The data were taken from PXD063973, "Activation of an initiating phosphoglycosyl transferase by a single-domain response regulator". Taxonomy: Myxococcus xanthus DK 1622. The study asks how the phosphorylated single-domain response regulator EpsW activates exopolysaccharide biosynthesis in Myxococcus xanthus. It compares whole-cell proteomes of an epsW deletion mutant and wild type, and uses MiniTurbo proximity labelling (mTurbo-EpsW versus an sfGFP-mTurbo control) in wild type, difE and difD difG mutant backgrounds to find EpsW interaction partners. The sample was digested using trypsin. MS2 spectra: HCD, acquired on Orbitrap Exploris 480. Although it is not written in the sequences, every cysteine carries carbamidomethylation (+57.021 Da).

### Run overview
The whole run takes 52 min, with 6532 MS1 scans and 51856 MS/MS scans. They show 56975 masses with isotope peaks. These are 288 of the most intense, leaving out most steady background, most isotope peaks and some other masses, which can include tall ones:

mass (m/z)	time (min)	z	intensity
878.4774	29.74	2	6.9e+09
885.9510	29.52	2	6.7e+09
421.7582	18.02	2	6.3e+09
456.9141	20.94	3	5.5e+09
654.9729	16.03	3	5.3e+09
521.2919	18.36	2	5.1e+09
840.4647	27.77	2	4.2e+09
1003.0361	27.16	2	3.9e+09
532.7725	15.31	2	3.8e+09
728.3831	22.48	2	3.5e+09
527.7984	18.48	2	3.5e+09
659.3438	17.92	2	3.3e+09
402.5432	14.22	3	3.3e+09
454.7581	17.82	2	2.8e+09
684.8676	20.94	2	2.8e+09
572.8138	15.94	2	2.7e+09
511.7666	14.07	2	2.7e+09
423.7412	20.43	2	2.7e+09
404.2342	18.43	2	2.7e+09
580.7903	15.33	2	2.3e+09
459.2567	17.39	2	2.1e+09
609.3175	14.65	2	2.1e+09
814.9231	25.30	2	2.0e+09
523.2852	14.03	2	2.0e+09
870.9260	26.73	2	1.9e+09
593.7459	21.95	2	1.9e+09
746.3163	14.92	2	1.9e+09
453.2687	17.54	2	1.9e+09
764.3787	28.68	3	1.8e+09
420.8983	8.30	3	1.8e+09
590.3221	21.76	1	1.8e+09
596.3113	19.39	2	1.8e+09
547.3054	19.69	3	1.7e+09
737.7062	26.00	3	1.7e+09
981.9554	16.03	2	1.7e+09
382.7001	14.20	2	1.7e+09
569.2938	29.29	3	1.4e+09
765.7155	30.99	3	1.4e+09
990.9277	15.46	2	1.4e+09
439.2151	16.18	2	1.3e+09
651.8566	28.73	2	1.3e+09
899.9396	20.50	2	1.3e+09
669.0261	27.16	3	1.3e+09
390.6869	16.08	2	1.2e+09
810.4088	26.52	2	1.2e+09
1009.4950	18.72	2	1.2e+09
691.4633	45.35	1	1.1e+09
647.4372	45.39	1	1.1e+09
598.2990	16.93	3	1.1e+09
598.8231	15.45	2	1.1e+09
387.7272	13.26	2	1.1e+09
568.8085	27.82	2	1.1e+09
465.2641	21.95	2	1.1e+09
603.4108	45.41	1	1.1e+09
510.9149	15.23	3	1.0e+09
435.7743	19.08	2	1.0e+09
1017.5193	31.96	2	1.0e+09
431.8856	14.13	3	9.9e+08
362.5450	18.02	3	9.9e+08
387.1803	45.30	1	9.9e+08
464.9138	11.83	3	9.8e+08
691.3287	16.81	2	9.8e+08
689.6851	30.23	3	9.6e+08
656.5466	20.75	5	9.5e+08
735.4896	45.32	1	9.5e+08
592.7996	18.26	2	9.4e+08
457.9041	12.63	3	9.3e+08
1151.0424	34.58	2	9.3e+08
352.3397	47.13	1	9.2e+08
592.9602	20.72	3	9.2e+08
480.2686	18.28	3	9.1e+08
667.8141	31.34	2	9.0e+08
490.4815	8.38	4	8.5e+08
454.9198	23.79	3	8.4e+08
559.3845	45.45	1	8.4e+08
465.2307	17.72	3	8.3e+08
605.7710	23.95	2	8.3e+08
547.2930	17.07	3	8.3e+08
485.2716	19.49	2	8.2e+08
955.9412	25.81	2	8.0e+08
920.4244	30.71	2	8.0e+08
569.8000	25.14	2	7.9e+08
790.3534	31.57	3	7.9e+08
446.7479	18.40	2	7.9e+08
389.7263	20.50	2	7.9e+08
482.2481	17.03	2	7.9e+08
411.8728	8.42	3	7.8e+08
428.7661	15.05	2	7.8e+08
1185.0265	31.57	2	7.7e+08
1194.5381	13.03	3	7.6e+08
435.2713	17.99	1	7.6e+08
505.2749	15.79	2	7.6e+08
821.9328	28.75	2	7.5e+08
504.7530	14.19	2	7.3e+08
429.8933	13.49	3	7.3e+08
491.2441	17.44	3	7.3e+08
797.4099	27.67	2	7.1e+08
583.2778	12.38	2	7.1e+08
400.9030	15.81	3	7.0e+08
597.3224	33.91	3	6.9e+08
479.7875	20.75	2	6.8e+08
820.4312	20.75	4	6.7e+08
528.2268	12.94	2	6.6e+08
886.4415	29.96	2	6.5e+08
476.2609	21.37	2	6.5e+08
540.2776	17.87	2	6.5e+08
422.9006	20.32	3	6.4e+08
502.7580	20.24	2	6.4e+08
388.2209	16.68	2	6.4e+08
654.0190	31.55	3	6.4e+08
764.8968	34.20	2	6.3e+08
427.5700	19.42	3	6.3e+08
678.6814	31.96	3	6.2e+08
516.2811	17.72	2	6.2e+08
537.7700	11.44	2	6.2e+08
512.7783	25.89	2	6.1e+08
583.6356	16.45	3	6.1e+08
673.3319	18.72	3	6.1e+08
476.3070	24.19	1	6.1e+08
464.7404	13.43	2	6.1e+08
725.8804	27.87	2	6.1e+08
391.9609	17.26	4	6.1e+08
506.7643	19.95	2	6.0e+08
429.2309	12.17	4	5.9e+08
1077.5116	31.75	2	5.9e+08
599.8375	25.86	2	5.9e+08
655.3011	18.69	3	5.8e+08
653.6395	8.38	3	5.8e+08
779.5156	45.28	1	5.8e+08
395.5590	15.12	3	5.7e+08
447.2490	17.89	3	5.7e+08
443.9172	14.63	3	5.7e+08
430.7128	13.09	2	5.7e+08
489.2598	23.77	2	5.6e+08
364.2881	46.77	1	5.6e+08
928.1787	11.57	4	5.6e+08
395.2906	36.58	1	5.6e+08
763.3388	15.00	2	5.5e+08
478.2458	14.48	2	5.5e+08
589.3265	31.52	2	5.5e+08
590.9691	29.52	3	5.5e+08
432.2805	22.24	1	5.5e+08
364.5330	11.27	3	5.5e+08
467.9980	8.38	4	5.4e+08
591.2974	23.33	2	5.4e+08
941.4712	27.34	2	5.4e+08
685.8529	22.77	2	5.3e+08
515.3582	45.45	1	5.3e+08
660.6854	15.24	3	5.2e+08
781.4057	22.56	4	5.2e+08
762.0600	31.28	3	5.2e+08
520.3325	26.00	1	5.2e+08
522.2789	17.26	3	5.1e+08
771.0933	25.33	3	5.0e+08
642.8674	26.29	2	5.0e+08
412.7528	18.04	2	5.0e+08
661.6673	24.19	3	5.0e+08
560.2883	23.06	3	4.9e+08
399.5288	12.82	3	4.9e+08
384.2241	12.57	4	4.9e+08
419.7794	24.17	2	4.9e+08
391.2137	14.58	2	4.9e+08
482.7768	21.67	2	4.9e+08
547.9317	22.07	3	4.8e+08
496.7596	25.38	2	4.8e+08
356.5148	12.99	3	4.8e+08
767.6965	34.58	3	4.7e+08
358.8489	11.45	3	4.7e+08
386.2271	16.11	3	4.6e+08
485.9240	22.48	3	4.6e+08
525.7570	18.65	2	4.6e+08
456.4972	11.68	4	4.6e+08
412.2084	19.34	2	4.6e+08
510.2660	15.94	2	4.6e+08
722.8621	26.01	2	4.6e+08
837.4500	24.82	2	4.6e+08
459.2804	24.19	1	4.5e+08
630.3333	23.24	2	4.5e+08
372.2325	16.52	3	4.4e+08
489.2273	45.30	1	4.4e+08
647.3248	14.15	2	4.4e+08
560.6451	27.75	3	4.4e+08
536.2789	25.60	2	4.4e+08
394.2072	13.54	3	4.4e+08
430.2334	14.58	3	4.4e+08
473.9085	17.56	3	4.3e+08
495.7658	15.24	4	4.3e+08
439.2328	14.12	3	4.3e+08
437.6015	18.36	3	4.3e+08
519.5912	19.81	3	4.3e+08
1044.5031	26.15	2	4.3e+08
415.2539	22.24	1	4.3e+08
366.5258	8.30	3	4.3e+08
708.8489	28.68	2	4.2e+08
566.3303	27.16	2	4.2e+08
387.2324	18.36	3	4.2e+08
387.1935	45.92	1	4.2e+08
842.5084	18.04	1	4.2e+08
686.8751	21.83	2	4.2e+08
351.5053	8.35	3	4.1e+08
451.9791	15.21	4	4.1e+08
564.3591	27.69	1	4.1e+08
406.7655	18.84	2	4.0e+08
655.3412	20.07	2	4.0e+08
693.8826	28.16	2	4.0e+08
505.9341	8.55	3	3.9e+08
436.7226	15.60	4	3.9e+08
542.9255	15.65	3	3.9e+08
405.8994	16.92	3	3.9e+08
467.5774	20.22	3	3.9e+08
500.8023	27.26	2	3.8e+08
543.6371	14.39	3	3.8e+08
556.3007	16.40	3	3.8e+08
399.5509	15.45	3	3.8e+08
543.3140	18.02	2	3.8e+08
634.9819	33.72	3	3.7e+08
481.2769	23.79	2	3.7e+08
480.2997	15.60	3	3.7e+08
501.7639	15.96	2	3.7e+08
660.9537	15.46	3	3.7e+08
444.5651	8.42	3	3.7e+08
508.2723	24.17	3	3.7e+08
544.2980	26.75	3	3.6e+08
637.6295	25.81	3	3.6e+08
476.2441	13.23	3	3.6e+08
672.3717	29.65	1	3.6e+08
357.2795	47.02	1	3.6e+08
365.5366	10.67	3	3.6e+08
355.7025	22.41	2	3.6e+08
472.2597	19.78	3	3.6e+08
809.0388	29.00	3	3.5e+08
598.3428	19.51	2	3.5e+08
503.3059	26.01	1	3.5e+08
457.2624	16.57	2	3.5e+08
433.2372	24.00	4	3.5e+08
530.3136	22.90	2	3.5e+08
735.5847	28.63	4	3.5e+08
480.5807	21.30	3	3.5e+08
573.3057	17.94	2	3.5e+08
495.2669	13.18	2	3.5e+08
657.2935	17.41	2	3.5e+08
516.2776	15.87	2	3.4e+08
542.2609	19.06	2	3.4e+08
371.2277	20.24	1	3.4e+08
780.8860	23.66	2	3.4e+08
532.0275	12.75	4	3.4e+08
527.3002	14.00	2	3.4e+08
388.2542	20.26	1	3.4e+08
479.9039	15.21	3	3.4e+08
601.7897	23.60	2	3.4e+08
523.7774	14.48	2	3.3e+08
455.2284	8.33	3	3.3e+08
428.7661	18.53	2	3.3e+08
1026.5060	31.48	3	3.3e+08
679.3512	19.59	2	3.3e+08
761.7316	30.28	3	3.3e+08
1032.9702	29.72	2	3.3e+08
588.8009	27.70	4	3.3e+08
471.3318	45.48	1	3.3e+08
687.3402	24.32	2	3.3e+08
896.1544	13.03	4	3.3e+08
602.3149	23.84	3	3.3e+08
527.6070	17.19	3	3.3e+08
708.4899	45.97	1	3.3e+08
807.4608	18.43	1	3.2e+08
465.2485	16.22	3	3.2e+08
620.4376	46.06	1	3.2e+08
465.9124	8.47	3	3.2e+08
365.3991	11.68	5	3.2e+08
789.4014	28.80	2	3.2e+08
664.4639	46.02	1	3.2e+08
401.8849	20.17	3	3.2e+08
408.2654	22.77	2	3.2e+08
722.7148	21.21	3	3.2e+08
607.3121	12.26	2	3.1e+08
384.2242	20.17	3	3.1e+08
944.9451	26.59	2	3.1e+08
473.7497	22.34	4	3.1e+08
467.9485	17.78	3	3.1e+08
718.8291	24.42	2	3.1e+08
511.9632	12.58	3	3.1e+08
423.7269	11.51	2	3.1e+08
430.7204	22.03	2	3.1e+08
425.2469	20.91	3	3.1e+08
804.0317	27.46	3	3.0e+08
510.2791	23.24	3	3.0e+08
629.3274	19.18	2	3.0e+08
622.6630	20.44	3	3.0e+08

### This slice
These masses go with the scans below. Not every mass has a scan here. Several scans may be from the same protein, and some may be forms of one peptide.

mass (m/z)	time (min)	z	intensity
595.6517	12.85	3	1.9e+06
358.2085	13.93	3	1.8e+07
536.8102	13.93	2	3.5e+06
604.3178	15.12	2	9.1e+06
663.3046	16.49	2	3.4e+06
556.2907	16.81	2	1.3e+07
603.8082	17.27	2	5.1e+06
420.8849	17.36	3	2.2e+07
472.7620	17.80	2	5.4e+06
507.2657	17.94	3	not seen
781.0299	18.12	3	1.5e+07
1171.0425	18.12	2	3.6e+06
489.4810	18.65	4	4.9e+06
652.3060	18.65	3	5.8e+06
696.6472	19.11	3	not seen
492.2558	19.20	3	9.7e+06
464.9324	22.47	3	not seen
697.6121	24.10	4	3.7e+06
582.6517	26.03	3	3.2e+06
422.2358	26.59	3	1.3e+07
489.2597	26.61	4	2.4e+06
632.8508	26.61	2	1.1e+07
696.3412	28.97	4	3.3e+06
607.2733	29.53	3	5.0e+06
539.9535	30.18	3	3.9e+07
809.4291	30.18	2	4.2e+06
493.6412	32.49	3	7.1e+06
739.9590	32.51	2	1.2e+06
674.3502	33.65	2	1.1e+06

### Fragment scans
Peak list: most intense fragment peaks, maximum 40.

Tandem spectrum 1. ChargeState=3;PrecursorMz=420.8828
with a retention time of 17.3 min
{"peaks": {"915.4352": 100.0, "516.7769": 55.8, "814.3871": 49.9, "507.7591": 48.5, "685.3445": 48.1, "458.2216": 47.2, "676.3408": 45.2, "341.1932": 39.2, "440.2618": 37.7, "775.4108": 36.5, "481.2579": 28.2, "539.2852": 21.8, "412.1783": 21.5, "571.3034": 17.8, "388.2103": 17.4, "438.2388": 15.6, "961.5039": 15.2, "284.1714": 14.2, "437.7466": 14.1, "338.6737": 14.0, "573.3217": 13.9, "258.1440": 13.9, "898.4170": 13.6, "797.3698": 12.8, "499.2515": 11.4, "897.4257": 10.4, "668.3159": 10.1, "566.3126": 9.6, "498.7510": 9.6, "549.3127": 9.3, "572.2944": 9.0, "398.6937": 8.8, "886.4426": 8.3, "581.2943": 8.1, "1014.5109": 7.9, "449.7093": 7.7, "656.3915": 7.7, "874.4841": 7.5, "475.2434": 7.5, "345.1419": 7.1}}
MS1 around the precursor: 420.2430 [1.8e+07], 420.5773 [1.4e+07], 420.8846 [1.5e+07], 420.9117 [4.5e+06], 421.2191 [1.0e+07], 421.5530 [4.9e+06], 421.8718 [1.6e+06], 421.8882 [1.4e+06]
Possible identities:
#1 VFVTENMVGHK: 0.90
Fragment ions: 284.1714 y(2), 341.1932 y(3), 440.2618 y(4), 571.3034 y(5), 685.3445 y(6), 814.3871 y(7), 915.4352 y(8), 458.2216 y(8) 2+, 1014.5109 y(9), 507.7591 y(9) 2+, 581.2943 y(10) 2+, 668.3159 y(6)-NH3, 398.6937 y(7)-H2O 2+, 897.4257 y(8)-H2O, 898.4170 y(8)-NH3, 449.7093 y(8)-NH3 2+, 498.7510 y(9)-H2O 2+, 345.1419 int. TEN, 499.2515 y(9)-H2O 2+ 13C

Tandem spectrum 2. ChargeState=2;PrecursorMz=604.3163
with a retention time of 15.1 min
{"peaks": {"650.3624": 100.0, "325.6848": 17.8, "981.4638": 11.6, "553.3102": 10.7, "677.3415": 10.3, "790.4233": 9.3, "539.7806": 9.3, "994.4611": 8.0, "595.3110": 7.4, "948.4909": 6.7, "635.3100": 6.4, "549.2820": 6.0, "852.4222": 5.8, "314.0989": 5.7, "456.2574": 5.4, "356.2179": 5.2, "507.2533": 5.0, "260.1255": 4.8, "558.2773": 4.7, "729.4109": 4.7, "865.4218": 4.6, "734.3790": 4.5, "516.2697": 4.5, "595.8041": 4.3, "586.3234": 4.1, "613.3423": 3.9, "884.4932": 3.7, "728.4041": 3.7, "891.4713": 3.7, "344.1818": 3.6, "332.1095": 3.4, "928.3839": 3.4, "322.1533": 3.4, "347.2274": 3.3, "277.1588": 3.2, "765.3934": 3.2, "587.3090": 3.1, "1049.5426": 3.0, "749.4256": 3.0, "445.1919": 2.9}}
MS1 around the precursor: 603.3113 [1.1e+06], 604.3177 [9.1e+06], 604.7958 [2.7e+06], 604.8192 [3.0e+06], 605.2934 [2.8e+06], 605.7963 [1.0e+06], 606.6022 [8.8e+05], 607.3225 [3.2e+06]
Possible identities:
#1 LLESDPPPSPR: 0.90
Fragment ions: 456.2574 y(4), 553.3102 y(5), 277.1588 y(5) 2+, 650.3624 y(6), 325.6848 y(6) 2+, 765.3934 y(7), 852.4222 y(8), 981.4638 y(9), 356.2179 b(3), 558.2773 b(5), 734.3790 b(7)-H2O, 595.3110 prec-H2O 2+, 595.8041 prec-NH3 2+, 314.0989 int. ESD-H2O, 332.1095 int. ESD, 445.1919 int. LESD
Likely also present: SATGTLQQVM[Oxidation]R, 2+, precursor 604.31. Ions: 260.1255 b(3), 322.1533 y(2), 549.2820 y(4), 677.3415 y(5), 790.4233 y(6), 891.4713 y(7), 948.4909 y(8), 1049.5426 y(9)

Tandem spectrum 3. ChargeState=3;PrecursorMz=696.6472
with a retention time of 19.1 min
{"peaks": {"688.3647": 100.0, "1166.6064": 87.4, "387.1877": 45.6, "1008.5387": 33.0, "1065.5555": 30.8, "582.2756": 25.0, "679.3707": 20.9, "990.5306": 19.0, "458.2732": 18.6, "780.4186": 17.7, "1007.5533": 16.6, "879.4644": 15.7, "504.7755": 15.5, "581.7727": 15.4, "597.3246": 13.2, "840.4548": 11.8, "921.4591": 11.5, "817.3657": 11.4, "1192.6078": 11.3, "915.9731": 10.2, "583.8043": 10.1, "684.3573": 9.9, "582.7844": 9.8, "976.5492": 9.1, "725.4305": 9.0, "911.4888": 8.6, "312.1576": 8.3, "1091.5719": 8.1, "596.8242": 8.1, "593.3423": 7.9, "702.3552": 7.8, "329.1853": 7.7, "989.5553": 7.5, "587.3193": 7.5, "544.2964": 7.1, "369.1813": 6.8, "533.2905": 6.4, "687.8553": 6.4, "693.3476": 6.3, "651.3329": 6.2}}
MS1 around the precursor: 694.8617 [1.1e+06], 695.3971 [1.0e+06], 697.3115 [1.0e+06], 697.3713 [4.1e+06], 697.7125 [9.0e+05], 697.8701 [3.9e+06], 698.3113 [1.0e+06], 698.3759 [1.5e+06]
Possible identities:
#1 QVVVEEVDEDEDDEPVSR: 0.90
Fragment ions: 458.2732 y(4), 587.3193 y(5), 702.3552 y(6), 817.3657 y(7), 684.3573 b(6)

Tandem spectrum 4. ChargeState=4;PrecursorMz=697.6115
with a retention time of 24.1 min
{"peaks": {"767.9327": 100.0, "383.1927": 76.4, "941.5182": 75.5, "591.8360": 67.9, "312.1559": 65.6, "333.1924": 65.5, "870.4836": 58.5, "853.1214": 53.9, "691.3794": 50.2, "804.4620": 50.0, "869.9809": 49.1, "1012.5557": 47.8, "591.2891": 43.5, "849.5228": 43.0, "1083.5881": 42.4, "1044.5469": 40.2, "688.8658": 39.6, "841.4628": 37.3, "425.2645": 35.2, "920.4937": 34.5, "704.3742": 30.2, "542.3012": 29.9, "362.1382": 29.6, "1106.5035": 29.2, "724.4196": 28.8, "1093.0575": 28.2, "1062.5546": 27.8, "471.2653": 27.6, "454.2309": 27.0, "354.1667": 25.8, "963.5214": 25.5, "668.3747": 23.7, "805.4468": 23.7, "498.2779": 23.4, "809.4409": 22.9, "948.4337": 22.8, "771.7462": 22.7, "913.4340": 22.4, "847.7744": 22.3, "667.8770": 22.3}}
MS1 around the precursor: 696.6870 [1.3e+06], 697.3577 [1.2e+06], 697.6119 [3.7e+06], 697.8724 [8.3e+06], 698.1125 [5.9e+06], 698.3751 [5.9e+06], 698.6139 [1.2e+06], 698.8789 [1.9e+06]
Possible identities:
#1 TEMLKSEETGFSLDKQNPELHLIK: 0.90
Fragment ions: 849.5228 y(7), 425.2645 y(7) 2+, 667.8770 y(11) 2+, 724.4196 y(12) 2+, 767.9327 y(13) 2+, 841.4628 y(14) 2+, 869.9809 y(15) 2+, 920.4937 y(16) 2+, 1093.0575 y(19) 2+, 771.7462 y(20) 3+, 809.4409 y(21) 3+, 853.1214 y(22) 3+, 362.1382 b(3), 948.4337 b(8), 1106.5035 b(10), 454.2309 int. NPEL, 668.3747 y(11) 2+ 13C, 870.4836 y(15) 2+ 13C

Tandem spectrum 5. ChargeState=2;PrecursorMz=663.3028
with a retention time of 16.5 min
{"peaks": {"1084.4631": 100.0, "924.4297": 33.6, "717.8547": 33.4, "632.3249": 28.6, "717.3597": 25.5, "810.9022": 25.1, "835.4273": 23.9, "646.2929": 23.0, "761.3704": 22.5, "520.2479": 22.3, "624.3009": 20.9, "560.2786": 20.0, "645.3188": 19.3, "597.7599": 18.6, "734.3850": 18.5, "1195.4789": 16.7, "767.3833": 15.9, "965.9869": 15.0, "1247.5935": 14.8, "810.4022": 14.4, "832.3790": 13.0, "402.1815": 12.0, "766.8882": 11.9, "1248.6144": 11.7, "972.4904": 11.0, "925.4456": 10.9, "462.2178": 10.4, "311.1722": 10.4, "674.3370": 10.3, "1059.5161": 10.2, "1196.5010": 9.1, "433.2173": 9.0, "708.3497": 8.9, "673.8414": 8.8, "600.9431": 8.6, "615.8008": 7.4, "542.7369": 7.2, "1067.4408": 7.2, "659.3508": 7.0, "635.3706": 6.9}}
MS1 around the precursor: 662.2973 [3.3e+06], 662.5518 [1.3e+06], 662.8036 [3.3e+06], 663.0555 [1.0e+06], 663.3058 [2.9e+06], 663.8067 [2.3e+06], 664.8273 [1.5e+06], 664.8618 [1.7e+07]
Possible identities:
#1 LQCYEGLDEAK: 0.99
Fragment ions: 462.2178 y(4), 632.3249 y(6), 761.3704 y(7), 924.4297 y(8), 1084.4631 y(9), 542.7369 y(9) 2+, 402.1815 b(3), 1067.4408 y(9)-NH3, 1195.4789 y(10)-NH3, 597.7599 y(10)-H2O 2+

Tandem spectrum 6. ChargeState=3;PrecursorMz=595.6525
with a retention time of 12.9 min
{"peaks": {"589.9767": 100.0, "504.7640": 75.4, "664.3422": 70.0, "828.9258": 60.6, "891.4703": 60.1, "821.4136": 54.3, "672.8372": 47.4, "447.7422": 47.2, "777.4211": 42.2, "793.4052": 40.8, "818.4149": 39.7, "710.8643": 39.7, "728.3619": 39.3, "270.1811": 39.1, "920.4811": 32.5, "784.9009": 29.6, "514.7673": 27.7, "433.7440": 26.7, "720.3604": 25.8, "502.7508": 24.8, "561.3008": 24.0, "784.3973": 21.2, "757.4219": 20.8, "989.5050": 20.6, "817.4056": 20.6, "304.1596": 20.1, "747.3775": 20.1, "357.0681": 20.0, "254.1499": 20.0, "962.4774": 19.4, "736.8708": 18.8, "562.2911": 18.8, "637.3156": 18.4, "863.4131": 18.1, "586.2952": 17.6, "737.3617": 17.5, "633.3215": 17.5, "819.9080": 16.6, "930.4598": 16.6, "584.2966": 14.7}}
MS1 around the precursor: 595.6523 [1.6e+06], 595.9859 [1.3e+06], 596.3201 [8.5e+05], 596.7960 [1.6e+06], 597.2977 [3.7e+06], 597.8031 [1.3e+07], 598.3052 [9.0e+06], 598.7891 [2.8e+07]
Possible identities:
#1 KALQAGTSHNLGQNFAK: 0.99
Fragment ions: 304.1596 y(5) 2+, 664.3422 y(6), 777.4211 y(7), 891.4703 y(8), 514.7673 y(9) 2+, 637.3156 y(12) 2+, 672.8372 y(13) 2+, 736.8708 y(14) 2+, 793.4052 y(15) 2+, 828.9258 y(16) 2+, 757.4219 b(8), 447.7422 b(9) 2+, 504.7640 b(10) 2+, 561.3008 b(11) 2+, 710.8643 b(14) 2+, 784.3973 b(15) 2+, 819.9080 b(16) 2+, 728.3619 y(14)-NH3 2+, 784.9009 y(15)-NH3 2+, 589.9767 prec-NH3 3+

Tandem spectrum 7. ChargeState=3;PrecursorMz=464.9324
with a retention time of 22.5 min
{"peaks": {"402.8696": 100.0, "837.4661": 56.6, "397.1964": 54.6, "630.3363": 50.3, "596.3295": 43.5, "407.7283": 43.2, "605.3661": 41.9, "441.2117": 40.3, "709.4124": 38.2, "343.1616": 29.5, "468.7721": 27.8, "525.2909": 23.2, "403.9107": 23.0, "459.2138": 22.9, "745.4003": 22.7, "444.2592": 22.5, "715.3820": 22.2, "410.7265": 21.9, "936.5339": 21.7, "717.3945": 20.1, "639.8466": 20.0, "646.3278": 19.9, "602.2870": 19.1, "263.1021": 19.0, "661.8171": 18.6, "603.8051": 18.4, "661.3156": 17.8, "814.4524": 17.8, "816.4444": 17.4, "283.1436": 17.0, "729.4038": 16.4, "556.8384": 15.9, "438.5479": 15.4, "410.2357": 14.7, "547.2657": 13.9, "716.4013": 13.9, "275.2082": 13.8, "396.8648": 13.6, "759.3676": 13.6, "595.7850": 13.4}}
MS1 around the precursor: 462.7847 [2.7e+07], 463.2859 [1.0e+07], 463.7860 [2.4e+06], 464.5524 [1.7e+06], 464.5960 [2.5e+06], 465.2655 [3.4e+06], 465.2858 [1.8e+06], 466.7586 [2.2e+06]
Possible identities:
#1 LDNLVQIAHNVR at M+1: 0.90
Fragment ions: 525.2909 y(4), 596.3295 y(5), 709.4124 y(6), 837.4661 y(7), 936.5339 y(8), 468.7721 y(8) 2+, 639.8466 y(11) 2+, 343.1616 b(3), 410.7265 y(7)-NH3 2+

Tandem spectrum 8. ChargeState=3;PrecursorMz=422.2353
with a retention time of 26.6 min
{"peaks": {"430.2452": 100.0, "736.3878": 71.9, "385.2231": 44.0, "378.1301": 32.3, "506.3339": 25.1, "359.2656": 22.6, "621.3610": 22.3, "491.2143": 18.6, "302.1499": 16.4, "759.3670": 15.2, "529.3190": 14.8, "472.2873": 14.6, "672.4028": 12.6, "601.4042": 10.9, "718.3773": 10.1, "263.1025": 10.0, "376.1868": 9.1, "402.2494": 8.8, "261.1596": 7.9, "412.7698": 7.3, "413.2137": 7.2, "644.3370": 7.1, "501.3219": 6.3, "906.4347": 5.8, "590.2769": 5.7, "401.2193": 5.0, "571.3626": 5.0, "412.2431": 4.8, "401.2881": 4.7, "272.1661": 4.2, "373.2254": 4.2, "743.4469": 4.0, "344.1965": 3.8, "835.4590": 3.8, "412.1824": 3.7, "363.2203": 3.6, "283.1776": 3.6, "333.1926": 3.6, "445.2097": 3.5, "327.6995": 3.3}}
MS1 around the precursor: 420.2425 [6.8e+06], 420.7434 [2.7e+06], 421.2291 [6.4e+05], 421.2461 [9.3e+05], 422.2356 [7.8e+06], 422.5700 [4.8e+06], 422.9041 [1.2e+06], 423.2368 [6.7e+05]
Possible identities:
#1 KGPFVDDFLVK: 0.99
Fragment ions: 359.2656 y(3), 506.3339 y(4), 621.3610 y(5), 736.3878 y(6), 835.4590 y(7), 283.1776 b(3), 430.2452 b(4), 529.3190 b(5), 644.3370 b(6), 759.3670 b(7), 906.4347 b(8), 718.3773 y(6)-H2O, 413.2137 b(4)-NH3, 445.2097 b(8)-NH3 2+, 402.2494 a(4), 501.3219 a(5), 261.1596 int. FL, 263.1025 int. DF, 302.1499 int. GPF, 344.1965 int. PFV, 376.1868 int. DFL, 378.1301 int. DDF, 401.2193 int. GPFV, 491.2143 int. DDFL

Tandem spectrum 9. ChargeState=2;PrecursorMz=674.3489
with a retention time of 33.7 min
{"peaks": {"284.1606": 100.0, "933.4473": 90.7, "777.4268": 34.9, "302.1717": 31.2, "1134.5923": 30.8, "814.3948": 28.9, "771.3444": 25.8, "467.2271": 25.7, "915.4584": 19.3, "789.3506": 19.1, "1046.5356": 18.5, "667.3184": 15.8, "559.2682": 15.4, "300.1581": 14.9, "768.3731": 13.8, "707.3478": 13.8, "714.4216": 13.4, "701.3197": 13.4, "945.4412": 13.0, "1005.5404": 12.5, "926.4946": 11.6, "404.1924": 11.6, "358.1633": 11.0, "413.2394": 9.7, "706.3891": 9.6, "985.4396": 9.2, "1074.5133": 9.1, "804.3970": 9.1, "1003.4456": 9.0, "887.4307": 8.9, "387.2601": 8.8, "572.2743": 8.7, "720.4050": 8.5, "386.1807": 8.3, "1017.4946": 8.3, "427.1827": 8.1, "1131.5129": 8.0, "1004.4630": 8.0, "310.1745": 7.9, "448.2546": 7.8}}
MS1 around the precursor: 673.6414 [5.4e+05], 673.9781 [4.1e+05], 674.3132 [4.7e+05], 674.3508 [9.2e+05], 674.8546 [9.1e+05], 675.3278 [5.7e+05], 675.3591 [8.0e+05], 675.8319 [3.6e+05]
Possible identities:
#1 STILPEFVGHTF: 0.75
Fragment ions: 404.1924 y(3), 707.3478 y(6), 933.4473 y(8), 467.2271 y(8) 2+, 1046.5356 y(9), 302.1717 b(3), 386.1807 y(3)-H2O, 284.1606 b(3)-H2O, 926.4946 b(9)-H2O, 667.3184 int. PEFVGH

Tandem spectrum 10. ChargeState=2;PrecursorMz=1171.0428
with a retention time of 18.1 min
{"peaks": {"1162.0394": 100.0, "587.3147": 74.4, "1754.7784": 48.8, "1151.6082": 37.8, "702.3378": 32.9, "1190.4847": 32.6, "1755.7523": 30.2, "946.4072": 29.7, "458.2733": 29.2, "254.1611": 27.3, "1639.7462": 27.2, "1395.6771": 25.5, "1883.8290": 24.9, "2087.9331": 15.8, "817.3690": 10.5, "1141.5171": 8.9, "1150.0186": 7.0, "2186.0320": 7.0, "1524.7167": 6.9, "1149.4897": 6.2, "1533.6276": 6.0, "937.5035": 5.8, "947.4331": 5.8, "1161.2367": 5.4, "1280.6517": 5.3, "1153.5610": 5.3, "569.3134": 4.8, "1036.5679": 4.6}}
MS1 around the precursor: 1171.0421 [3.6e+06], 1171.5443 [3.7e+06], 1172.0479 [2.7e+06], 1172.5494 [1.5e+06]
Against scan 3, this peptide measures about 253.15 Da heavier. Shared peaks include that scan's y(4), y(5) and y(7). Shifted by that mass: that scan's b(6) to 937.5035 (b(8) here).
Possible identities:
#1 RPQVVVEEVDEDEDDEPVSR: 0.99
Fragment ions: 458.2733 y(4), 587.3147 y(5), 702.3378 y(6), 817.3690 y(7), 946.4072 y(8), 1190.4847 y(10), 1533.6276 y(13), 2087.9331 y(18), 254.1611 b(2), 937.5035 b(8), 1036.5679 b(9), 1151.6082 b(10), 1280.6517 b(11), 1395.6771 b(12), 1524.7167 b(13), 1639.7462 b(14), 1754.7784 b(15), 1883.8290 b(16), 1162.0394 prec-H2O 2+

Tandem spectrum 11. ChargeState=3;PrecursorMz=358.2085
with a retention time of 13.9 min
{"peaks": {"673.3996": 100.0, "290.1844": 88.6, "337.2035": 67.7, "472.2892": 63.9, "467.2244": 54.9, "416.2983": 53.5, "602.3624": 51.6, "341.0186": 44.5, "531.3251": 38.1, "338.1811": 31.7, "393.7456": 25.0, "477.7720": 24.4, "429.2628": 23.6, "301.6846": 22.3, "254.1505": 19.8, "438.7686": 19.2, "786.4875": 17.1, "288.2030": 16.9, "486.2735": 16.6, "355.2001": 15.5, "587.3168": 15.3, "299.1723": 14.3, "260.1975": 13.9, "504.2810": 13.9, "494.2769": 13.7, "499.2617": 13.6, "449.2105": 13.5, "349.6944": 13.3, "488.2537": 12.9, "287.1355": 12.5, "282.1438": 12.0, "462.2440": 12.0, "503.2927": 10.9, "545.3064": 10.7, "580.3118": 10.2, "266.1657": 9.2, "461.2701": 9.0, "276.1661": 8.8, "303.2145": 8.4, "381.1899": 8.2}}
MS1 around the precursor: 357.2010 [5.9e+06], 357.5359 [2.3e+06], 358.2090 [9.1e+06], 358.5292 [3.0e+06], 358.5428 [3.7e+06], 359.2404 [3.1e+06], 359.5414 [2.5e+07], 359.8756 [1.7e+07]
Possible identities:
#1 TNALAADLRK: 0.99
Fragment ions: 303.2145 y(2), 416.2983 y(3), 531.3251 y(4), 266.1657 y(4) 2+, 602.3624 y(5), 301.6846 y(5) 2+, 673.3996 y(6), 337.2035 y(6) 2+, 786.4875 y(7), 393.7456 y(7) 2+, 429.2628 y(8) 2+, 287.1355 b(3), 477.7720 y(9)-NH3 2+, 299.1723 int. NAL

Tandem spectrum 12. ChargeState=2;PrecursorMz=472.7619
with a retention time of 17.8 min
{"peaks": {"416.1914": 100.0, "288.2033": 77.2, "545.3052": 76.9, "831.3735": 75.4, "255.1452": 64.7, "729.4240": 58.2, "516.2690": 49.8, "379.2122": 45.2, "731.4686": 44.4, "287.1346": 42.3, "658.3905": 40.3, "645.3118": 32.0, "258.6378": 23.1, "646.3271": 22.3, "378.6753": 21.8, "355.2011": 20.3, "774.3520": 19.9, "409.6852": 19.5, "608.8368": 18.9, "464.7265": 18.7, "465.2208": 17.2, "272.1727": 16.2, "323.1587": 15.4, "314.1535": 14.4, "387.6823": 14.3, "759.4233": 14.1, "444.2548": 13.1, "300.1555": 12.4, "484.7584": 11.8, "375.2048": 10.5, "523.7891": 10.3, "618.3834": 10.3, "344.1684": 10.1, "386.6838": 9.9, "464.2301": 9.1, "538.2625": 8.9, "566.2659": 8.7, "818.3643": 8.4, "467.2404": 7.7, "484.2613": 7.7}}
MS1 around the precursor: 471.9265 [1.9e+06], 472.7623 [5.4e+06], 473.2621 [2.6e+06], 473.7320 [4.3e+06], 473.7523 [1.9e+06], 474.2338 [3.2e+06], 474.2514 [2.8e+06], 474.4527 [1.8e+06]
Against scan 11, the neutral mass is about 128.09 Da lighter. The peaks in common include that scan's b(3). Moved by the same mass: that scan's y(3) to 288.2033 (y(2) here), y(6) to 545.3052 (y(5) here), y(7) to 658.3905 (y(6) here).
Possible identities:
#1 TNALAADLR: 0.99
Fragment ions: 288.2033 y(2), 545.3052 y(5), 658.3905 y(6), 729.4240 y(7), 287.1346 b(3), 300.1555 int. ADL

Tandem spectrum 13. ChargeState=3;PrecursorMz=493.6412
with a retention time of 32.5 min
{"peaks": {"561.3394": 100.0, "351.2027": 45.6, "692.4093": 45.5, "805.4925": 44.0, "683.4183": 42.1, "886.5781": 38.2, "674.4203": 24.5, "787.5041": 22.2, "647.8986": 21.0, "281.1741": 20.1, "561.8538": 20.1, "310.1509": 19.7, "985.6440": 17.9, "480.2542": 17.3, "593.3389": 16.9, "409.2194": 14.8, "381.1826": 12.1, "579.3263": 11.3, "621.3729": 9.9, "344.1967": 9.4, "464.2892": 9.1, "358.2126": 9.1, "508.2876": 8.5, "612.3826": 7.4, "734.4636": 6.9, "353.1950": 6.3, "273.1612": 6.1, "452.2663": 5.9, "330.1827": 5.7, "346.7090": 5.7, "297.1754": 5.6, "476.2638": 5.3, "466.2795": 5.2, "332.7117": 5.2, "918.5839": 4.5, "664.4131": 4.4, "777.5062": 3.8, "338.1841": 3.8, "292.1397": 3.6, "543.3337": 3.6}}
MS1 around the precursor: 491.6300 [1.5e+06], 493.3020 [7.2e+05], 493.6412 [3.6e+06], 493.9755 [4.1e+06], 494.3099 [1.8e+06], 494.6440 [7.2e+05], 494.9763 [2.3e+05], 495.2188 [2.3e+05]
Possible identities:
#1 LAATHVVIIPIFGK: 0.99
Fragment ions: 351.2027 y(3), 464.2892 y(4), 561.3394 y(5), 281.1741 y(5) 2+, 674.4203 y(6), 787.5041 y(7), 886.5781 y(8), 985.6440 y(9), 561.8538 y(10) 2+, 612.3826 y(11) 2+, 647.8986 y(12) 2+, 683.4183 y(13) 2+, 593.3389 b(6), 297.1754 b(6) 2+, 692.4093 b(7), 346.7090 b(7) 2+, 805.4925 b(8), 918.5839 b(9), 476.2638 b(5)-H2O, 664.4131 a(7), 292.1397 int. ATH-H2O, 310.1509 int. ATH, 338.1841 int. THV, 358.2126 int. PIF, 409.2194 int. ATHV

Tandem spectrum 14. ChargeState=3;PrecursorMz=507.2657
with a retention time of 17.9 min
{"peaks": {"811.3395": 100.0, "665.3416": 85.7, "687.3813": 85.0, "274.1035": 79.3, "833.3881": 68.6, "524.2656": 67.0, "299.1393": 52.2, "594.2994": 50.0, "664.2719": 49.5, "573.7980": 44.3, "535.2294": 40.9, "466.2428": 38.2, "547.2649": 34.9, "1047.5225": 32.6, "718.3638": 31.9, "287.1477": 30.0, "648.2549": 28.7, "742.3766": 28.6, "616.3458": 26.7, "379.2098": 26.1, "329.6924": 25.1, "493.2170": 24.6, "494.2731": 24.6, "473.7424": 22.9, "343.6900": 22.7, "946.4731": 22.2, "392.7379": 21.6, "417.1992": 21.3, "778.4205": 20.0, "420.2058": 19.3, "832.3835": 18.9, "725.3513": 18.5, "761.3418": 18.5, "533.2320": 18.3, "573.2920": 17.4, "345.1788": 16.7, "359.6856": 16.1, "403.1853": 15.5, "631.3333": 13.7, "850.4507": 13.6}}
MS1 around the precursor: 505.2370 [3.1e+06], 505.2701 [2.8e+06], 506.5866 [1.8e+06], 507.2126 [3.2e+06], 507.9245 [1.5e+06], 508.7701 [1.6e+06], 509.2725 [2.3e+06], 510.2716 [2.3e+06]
Possible identities:
#1 QGKLDEALAQYQR: 0.90
Fragment ions: 466.2428 y(3), 594.2994 y(4), 665.3416 y(5), 778.4205 y(6), 547.2649 y(9) 2+, 742.3766 b(7), 725.3513 b(7)-NH3
Likely also present: TGDVVTIDSHGYVR, 3+, precursor 506.92. Ions: 274.1035 b(3), 494.2731 y(4), 573.2920 b(6), 631.3333 y(5), 718.3638 y(6), 833.3881 y(7), 946.4731 y(8), 1047.5225 y(9)

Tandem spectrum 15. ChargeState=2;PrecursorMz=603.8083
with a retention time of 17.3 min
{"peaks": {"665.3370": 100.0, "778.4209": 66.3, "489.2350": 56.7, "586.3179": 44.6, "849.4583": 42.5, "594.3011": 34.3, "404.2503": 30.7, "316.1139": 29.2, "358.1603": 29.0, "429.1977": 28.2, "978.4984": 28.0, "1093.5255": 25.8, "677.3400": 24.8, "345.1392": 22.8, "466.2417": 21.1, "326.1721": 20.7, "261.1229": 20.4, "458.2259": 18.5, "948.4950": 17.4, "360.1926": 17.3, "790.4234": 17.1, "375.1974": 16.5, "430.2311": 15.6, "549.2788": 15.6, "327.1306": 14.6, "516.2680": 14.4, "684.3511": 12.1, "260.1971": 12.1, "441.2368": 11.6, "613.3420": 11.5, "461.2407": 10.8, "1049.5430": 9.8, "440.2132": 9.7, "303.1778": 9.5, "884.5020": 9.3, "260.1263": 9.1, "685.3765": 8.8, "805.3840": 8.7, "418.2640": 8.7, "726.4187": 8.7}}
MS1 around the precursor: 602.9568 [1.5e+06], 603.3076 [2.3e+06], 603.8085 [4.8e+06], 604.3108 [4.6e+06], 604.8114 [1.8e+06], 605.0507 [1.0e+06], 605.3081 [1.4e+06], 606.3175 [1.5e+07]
Relative to scan 14, the neutral mass is about 313.17 Da lighter. The peaks in common include that scan's y(3), y(4), y(5) and y(6). Shifted by that mass: scan 14's b(7) to 429.1977 (b(4) here).
Possible identities:
#1 LDEALAQYQR: 0.99
Fragment ions: 303.1778 y(2), 466.2417 y(3), 594.3011 y(4), 665.3370 y(5), 778.4209 y(6), 849.4583 y(7), 978.4984 y(8), 1093.5255 y(9), 358.1603 b(3), 429.1977 b(4), 316.1139 int. DEA
Likely also present: SATGTLQQVM[Oxidation]R, 2+, precursor 604.31. Ions: 260.1263 b(3), 549.2788 y(4), 677.3400 y(5), 790.4234 y(6), 948.4950 y(8), 1049.5430 y(9)

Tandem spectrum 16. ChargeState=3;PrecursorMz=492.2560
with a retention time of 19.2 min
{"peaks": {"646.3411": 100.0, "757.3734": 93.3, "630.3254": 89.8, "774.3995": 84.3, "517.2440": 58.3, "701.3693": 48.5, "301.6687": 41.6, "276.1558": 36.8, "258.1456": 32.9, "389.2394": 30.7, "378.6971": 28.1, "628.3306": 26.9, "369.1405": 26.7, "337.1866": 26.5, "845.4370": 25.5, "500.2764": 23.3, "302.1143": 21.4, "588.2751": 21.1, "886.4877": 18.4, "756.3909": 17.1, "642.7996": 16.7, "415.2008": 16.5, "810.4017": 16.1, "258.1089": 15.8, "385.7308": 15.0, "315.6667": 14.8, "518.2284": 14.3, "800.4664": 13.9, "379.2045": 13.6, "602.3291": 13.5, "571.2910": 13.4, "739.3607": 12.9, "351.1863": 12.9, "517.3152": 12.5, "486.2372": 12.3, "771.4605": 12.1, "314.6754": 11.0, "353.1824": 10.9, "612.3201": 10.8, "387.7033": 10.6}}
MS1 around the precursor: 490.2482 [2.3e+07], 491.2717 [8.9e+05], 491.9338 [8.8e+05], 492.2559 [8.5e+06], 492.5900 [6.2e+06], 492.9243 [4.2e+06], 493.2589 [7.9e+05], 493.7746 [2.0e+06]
Possible identities:
#1 SKWDLAQEQLEK: 0.99
Fragment ions: 276.1558 y(2), 389.2394 y(3), 646.3411 y(5), 774.3995 y(6), 387.7033 y(6) 2+, 845.4370 y(7), 517.2440 b(4), 630.3254 b(5), 315.6667 b(5) 2+, 701.3693 b(6), 351.1863 b(6) 2+, 258.1456 y(2)-H2O, 500.2764 y(4)-NH3, 628.3306 y(5)-H2O, 756.3909 y(6)-H2O, 757.3734 y(6)-NH3, 378.6971 y(6)-H2O 2+, 612.3201 b(5)-H2O, 602.3291 a(5), 258.1089 int. QE, 302.1143 int. WD, 415.2008 int. WDL, 486.2372 int. WDLA

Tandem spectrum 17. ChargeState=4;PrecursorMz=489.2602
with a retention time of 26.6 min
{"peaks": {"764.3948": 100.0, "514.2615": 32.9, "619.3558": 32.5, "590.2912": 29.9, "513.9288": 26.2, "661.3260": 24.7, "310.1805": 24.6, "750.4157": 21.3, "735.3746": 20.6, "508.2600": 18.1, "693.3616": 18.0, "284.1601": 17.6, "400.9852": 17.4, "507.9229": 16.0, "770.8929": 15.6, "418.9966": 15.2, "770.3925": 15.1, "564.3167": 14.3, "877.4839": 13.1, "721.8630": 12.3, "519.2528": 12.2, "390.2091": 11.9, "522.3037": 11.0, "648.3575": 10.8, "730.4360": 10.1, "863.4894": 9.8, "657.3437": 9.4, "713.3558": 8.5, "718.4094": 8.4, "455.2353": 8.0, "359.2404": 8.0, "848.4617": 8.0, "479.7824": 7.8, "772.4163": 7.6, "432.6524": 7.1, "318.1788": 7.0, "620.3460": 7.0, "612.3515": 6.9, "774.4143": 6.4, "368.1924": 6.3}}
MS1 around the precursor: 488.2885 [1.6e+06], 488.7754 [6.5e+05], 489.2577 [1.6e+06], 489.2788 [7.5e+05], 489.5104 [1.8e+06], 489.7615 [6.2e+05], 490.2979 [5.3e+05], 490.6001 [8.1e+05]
Possible identities:
#1 STILPEFVGHTFAVHNGK: 0.90
Fragment ions: 318.1788 y(3), 455.2353 y(4), 772.4163 y(7), 657.3437 y(12) 2+, 721.8630 y(13) 2+, 770.3925 y(14) 2+, 513.9288 y(14) 3+, 713.3558 y(13)-NH3 2+, 284.1601 b(3)-H2O, 514.2615 y(14) 3+ 13C, 770.8929 y(14) 2+ 13C
Likely also present: ALGHQLDLPYLAR, 3+, precursor 489.61. Ions: 359.2404 y(3), 522.3037 y(4), 619.3558 y(5), 848.4617 b(8)

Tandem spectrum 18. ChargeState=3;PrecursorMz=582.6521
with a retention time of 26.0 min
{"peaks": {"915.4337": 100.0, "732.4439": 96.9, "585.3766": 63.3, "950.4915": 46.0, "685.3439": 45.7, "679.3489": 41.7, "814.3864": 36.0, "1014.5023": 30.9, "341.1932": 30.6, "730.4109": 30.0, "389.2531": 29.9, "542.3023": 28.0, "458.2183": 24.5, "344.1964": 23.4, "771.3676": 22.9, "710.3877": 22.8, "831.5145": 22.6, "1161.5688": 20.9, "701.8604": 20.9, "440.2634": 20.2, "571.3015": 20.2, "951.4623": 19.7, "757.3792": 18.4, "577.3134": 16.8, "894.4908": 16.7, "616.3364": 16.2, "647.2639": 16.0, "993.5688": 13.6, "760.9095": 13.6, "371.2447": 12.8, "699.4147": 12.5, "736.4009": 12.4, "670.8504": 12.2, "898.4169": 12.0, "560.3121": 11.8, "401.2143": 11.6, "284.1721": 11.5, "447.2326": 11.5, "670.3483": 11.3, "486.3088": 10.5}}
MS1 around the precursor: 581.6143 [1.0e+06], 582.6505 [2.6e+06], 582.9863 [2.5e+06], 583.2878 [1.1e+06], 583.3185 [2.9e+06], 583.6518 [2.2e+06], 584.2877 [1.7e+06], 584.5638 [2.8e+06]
Compared with scan 1, the neutral mass is about 485.31 Da heavier. Shared peaks include that scan's y(3), y(4), y(5), y(6), y(7), y(8), y(8) 2+ and y(9).
Possible identities:
#1 KFIPVFVTENMVGHK: 0.99
Fragment ions: 284.1721 y(2), 341.1932 y(3), 440.2634 y(4), 571.3015 y(5), 685.3439 y(6), 814.3864 y(7), 915.4337 y(8), 458.2183 y(8) 2+, 1014.5023 y(9), 1161.5688 y(10), 679.3489 y(12) 2+, 389.2531 b(3), 486.3088 b(4), 585.3766 b(5), 732.4439 b(6), 831.5145 b(7), 670.3483 y(12)-H2O 2+, 371.2447 b(3)-H2O, 344.1964 int. PVF, 670.8504 y(12)-H2O 2+ 13C

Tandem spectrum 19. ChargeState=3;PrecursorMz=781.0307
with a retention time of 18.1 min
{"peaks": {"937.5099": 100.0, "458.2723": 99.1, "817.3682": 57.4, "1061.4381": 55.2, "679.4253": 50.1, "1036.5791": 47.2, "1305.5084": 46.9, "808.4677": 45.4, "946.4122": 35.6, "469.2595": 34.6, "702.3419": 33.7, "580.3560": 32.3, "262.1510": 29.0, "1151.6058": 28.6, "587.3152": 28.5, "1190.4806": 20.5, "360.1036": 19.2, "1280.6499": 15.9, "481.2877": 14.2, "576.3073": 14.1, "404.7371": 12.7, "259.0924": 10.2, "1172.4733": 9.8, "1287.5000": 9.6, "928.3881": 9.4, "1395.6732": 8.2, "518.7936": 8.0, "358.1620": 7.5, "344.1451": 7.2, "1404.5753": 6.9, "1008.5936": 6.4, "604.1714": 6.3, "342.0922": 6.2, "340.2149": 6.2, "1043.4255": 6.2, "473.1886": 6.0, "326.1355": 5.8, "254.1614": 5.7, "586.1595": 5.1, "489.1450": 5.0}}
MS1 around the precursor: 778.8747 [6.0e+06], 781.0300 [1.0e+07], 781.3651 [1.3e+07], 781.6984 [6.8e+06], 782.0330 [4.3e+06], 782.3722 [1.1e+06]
The same neutral mass as scan 10, in a different charge state and at about the same time. Shared peaks include scan 10's b(11), b(12), y(4), y(5), y(6), y(7), y(8) and y(10).
Possible identities:
#1 RPQVVVEEVDEDEDDEPVSR: 0.99
Fragment ions: 262.1510 y(2), 458.2723 y(4), 587.3152 y(5), 702.3419 y(6), 817.3682 y(7), 946.4122 y(8), 1061.4381 y(9), 1190.4806 y(10), 1305.5084 y(11), 1404.5753 y(12), 254.1614 b(2), 481.2877 b(4), 580.3560 b(5), 679.4253 b(6), 340.2149 b(6) 2+, 808.4677 b(7), 404.7371 b(7) 2+, 937.5099 b(8), 469.2595 b(8) 2+, 1036.5791 b(9), 518.7936 b(9) 2+, 1151.6058 b(10), 576.3073 b(10) 2+, 1280.6499 b(11), 1395.6732 b(12), 1043.4255 y(9)-H2O, 1172.4733 y(10)-H2O, 1287.5000 y(11)-H2O, 259.0924 int. EE, 326.1355 int. EVD-H2O, 342.0922 int. DED-H2O, 344.1451 int. EVD, 358.1620 int. VEE, 360.1036 int. DED, 473.1886 int. EEVD, 489.1450 int. DEDE

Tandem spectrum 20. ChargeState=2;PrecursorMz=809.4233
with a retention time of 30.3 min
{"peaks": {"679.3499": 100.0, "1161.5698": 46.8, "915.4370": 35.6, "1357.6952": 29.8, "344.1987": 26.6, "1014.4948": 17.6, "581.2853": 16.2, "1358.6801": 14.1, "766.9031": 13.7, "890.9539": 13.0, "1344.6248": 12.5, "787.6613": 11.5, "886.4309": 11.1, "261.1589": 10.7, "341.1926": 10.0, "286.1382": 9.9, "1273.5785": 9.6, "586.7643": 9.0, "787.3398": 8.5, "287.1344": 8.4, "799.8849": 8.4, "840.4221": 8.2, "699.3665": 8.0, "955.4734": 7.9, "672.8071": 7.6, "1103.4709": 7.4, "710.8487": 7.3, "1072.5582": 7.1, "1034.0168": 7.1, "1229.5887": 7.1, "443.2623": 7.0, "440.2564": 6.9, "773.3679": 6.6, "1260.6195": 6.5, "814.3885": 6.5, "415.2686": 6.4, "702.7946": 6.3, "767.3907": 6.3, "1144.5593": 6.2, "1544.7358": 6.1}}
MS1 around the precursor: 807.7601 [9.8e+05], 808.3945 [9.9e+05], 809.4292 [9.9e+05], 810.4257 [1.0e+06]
Relative to scan 18, this peptide measures about 128.10 Da lighter. Recurring here: that scan's y(3), y(4), y(7), y(8), y(9), y(10) and y(12) 2+.
Possible identities:
#1 FIPVFVTENMVGHK: 0.99
Fragment ions: 341.1926 y(3), 440.2564 y(4), 814.3885 y(7), 915.4370 y(8), 1014.4948 y(9), 1161.5698 y(10), 581.2853 y(10) 2+, 1260.6195 y(11), 1357.6952 y(12), 679.3499 y(12) 2+, 261.1589 b(2), 1144.5593 y(10)-NH3, 344.1987 int. PVF, 443.2623 int. PVFV

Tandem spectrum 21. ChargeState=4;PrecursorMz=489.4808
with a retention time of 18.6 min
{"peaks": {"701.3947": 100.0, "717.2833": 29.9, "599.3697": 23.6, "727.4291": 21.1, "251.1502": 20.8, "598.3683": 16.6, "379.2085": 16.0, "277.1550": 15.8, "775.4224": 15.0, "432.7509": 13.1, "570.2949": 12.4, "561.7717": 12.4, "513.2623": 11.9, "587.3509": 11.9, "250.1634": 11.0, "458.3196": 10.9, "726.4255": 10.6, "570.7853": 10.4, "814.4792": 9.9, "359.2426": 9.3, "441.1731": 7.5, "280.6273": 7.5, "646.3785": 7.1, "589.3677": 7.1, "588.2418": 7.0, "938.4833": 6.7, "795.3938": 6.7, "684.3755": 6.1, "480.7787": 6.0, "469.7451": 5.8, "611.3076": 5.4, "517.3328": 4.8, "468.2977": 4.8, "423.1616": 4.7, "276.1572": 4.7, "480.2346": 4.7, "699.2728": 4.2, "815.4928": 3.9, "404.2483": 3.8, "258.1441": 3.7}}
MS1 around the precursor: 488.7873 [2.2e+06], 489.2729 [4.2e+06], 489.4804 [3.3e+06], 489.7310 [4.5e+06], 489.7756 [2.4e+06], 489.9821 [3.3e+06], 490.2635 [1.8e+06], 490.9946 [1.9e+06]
Possible identities:
#1 DSHTFEVNSYEELKEK: 0.99
Fragment ions: 276.1572 y(2), 404.2483 y(3), 517.3328 y(4), 646.3785 y(5), 775.4224 y(6), 938.4833 y(7), 469.7451 y(7) 2+, 513.2623 y(8) 2+, 441.1731 b(4), 588.2418 b(5), 717.2833 b(6), 258.1441 y(2)-H2O, 250.1634 y(4)-H2O 2+, 379.2085 y(6)-H2O 2+, 561.7717 y(9)-NH3 2+, 611.3076 y(10)-NH3 2+, 423.1616 b(4)-H2O, 699.2728 b(6)-H2O

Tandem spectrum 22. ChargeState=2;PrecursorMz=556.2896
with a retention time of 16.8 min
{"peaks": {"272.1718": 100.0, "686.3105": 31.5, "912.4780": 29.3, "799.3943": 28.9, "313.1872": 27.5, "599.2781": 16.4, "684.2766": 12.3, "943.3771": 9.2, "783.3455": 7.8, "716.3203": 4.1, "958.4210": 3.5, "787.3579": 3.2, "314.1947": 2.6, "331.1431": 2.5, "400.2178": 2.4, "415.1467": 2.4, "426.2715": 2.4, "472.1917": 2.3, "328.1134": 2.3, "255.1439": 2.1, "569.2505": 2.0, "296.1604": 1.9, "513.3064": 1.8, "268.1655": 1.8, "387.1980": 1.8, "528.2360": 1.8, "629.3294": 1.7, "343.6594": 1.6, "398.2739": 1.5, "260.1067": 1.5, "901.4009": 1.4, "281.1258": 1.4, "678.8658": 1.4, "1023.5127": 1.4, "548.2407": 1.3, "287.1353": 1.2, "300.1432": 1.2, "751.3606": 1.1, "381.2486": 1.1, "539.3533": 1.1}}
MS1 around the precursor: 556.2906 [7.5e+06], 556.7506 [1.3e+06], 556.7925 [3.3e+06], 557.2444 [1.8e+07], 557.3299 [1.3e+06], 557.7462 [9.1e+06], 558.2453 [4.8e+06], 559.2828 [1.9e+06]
Possible identities:
#1 AQLLSPDDPR: 0.99
Fragment ions: 272.1718 y(2), 387.1980 y(3), 599.2781 y(5), 300.1432 y(5) 2+, 686.3105 y(6), 343.6594 y(6) 2+, 799.3943 y(7), 912.4780 y(8), 313.1872 b(3), 426.2715 b(4), 513.3064 b(5), 255.1439 y(2)-NH3, 1023.5127 y(9)-NH3, 296.1604 b(3)-NH3, 398.2739 a(4), 328.1134 int. PDD, 415.1467 int. SPDD
Likely also present: GICVECYGR, 2+, precursor 557.24. Ions: 331.1431 b(3), 684.2766 y(5), 783.3455 y(6), 943.3771 y(7)

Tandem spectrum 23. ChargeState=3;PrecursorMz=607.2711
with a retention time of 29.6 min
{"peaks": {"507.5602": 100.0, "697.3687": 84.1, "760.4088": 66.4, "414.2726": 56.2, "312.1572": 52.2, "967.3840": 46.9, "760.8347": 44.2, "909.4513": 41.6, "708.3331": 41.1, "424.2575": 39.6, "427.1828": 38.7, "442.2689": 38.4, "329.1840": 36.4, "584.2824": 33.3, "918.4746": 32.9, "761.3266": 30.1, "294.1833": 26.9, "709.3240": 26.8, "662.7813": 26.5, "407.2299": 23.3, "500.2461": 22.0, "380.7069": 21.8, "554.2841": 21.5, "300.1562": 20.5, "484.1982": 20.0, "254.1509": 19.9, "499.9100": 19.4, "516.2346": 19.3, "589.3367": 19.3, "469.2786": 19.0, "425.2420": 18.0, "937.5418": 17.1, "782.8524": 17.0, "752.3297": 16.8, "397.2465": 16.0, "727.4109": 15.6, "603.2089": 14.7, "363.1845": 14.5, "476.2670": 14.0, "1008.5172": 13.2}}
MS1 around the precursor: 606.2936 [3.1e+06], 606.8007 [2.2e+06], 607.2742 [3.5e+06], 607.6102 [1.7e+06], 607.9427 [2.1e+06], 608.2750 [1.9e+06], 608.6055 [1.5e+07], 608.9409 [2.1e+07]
Possible identities:
#1 TFAEDYMAMPVMTGQK: 0.60
Fragment ions: 760.4088 y(7), 380.7069 y(7) 2+

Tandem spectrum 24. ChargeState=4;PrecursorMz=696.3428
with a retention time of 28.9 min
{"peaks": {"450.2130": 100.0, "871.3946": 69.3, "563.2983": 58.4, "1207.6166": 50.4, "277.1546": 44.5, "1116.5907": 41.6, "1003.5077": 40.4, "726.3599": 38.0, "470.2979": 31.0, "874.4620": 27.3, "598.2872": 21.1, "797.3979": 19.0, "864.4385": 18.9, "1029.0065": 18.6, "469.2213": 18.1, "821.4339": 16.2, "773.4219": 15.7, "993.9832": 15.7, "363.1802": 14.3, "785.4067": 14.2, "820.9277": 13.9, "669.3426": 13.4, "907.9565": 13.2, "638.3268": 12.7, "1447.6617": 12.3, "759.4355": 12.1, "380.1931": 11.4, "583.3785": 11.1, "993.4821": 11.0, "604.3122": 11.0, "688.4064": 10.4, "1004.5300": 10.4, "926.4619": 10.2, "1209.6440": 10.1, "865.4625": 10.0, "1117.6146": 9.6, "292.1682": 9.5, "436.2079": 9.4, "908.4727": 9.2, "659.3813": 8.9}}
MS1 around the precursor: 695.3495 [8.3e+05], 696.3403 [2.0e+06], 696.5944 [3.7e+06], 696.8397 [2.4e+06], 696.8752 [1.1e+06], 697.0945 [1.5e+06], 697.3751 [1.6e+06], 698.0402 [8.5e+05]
Possible identities:
#1 LEHAFASDPSSAAYKPLAEAYLSMGR: 0.99
Fragment ions: 363.1802 y(3), 450.2130 y(4), 563.2983 y(5), 726.3599 y(6), 797.3979 y(7), 1207.6166 y(11), 604.3122 y(11) 2+, 785.4067 y(14) 2+, 820.9277 y(15) 2+, 864.4385 y(16) 2+, 907.9565 y(17) 2+, 380.1931 b(3), 669.3426 b(6), 871.3946 b(8), 436.2079 b(8) 2+, 1447.6617 b(14), 993.4821 b(19) 2+, 1029.0065 b(20) 2+, 292.1682 int. YK, 821.4339 y(15) 2+ 13C, 993.9832 b(19) 2+ 13C
Likely also present: YLIEDAELTIGR, 2+, precursor 696.87. Ions: 277.1546 b(2), 759.4355 y(7), 874.4620 y(8), 1003.5077 y(9), 1116.5907 y(10)

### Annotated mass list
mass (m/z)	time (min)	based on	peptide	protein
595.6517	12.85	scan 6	KALQAGTSHNLGQNFAK	proS
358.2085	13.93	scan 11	TNALAADLRK	proS
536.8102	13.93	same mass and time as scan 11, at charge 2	TNALAADLRK	proS
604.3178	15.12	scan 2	LLESDPPPSPR	Tetratricopeptide repeat protein (Q1D1K3)
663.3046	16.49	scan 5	LQCYEGLDEAK	ATPase, AAA family (Q1D825)
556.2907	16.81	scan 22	AQLLSPDDPR	Tetratricopeptide repeat protein (Q1D1K3)
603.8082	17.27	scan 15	LDEALAQYQR	Tetratricopeptide repeat protein (Q1D1K3)
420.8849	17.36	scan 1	VFVTENMVGHK	rpsS
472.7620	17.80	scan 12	TNALAADLR	proS
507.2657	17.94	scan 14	QGKLDEALAQYQR	Tetratricopeptide repeat protein (Q1D1K3)
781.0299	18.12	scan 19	RPQVVVEEVDEDEDDEPVSR	Tetratricopeptide repeat protein (Q1D1K3)
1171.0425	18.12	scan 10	RPQVVVEEVDEDEDDEPVSR	Tetratricopeptide repeat protein (Q1D1K3)
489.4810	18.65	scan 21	DSHTFEVNSYEELKEK	proS
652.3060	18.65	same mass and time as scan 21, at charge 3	DSHTFEVNSYEELKEK	proS
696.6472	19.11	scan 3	QVVVEEVDEDEDDEPVSR	Tetratricopeptide repeat protein (Q1D1K3)
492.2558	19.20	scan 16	SKWDLAQEQLEK	Tetratricopeptide repeat protein (Q1D1K3)
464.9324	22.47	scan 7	LDNLVQIAHNVR at M+1	lpxD
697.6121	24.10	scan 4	TEMLKSEETGFSLDKQNPELHLIK	Tetratricopeptide repeat protein (Q1D1K3)
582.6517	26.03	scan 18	KFIPVFVTENMVGHK	rpsS
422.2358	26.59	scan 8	KGPFVDDFLVK	rpsS
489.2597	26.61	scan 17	STILPEFVGHTFAVHNGK	rpsS
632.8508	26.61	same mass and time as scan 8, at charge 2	KGPFVDDFLVK	rpsS
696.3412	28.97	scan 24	LEHAFASDPSSAAYKPLAEAYLSMGR	Tetratricopeptide repeat protein (Q1D1K3)
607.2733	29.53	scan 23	TFAEDYMAMPVMTGQK (uncertain)	proS, if the peptide is right
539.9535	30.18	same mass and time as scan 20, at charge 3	FIPVFVTENMVGHK	rpsS
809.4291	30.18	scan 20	FIPVFVTENMVGHK	rpsS
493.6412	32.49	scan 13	LAATHVVIIPIFGK	proS
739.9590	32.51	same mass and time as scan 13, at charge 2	LAATHVVIIPIFGK	proS
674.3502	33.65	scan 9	STILPEFVGHTF (uncertain)	rpsS, if the peptide is right

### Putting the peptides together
- Scans 1, 8, 17, 18 and 20: 5 peptides of Small ribosomal subunit protein uS19 (rpsS, Q1D771). These scans cover residues 7-17 and 38-70 of its 95 residues. Scan 9 may belong here too.
- Scans 2, 3, 4, 10, 14, 15, 16, 19, 22 and 24: 9 peptides of Tetratricopeptide repeat protein (MXAN_5319, Q1D1K3). These scans cover residues 71-96, 272-291, 476-485, 546-556, 602-625, 701-713 and 737-748 of its 841 residues.
- Scans 6, 11, 12, 13 and 21: 5 peptides of Proline--tRNA ligase (proS, Q1CXV1). These scans cover residues 226-242, 289-302, 315-324 and 409-424 of its 483 residues. Scan 23 may belong here too.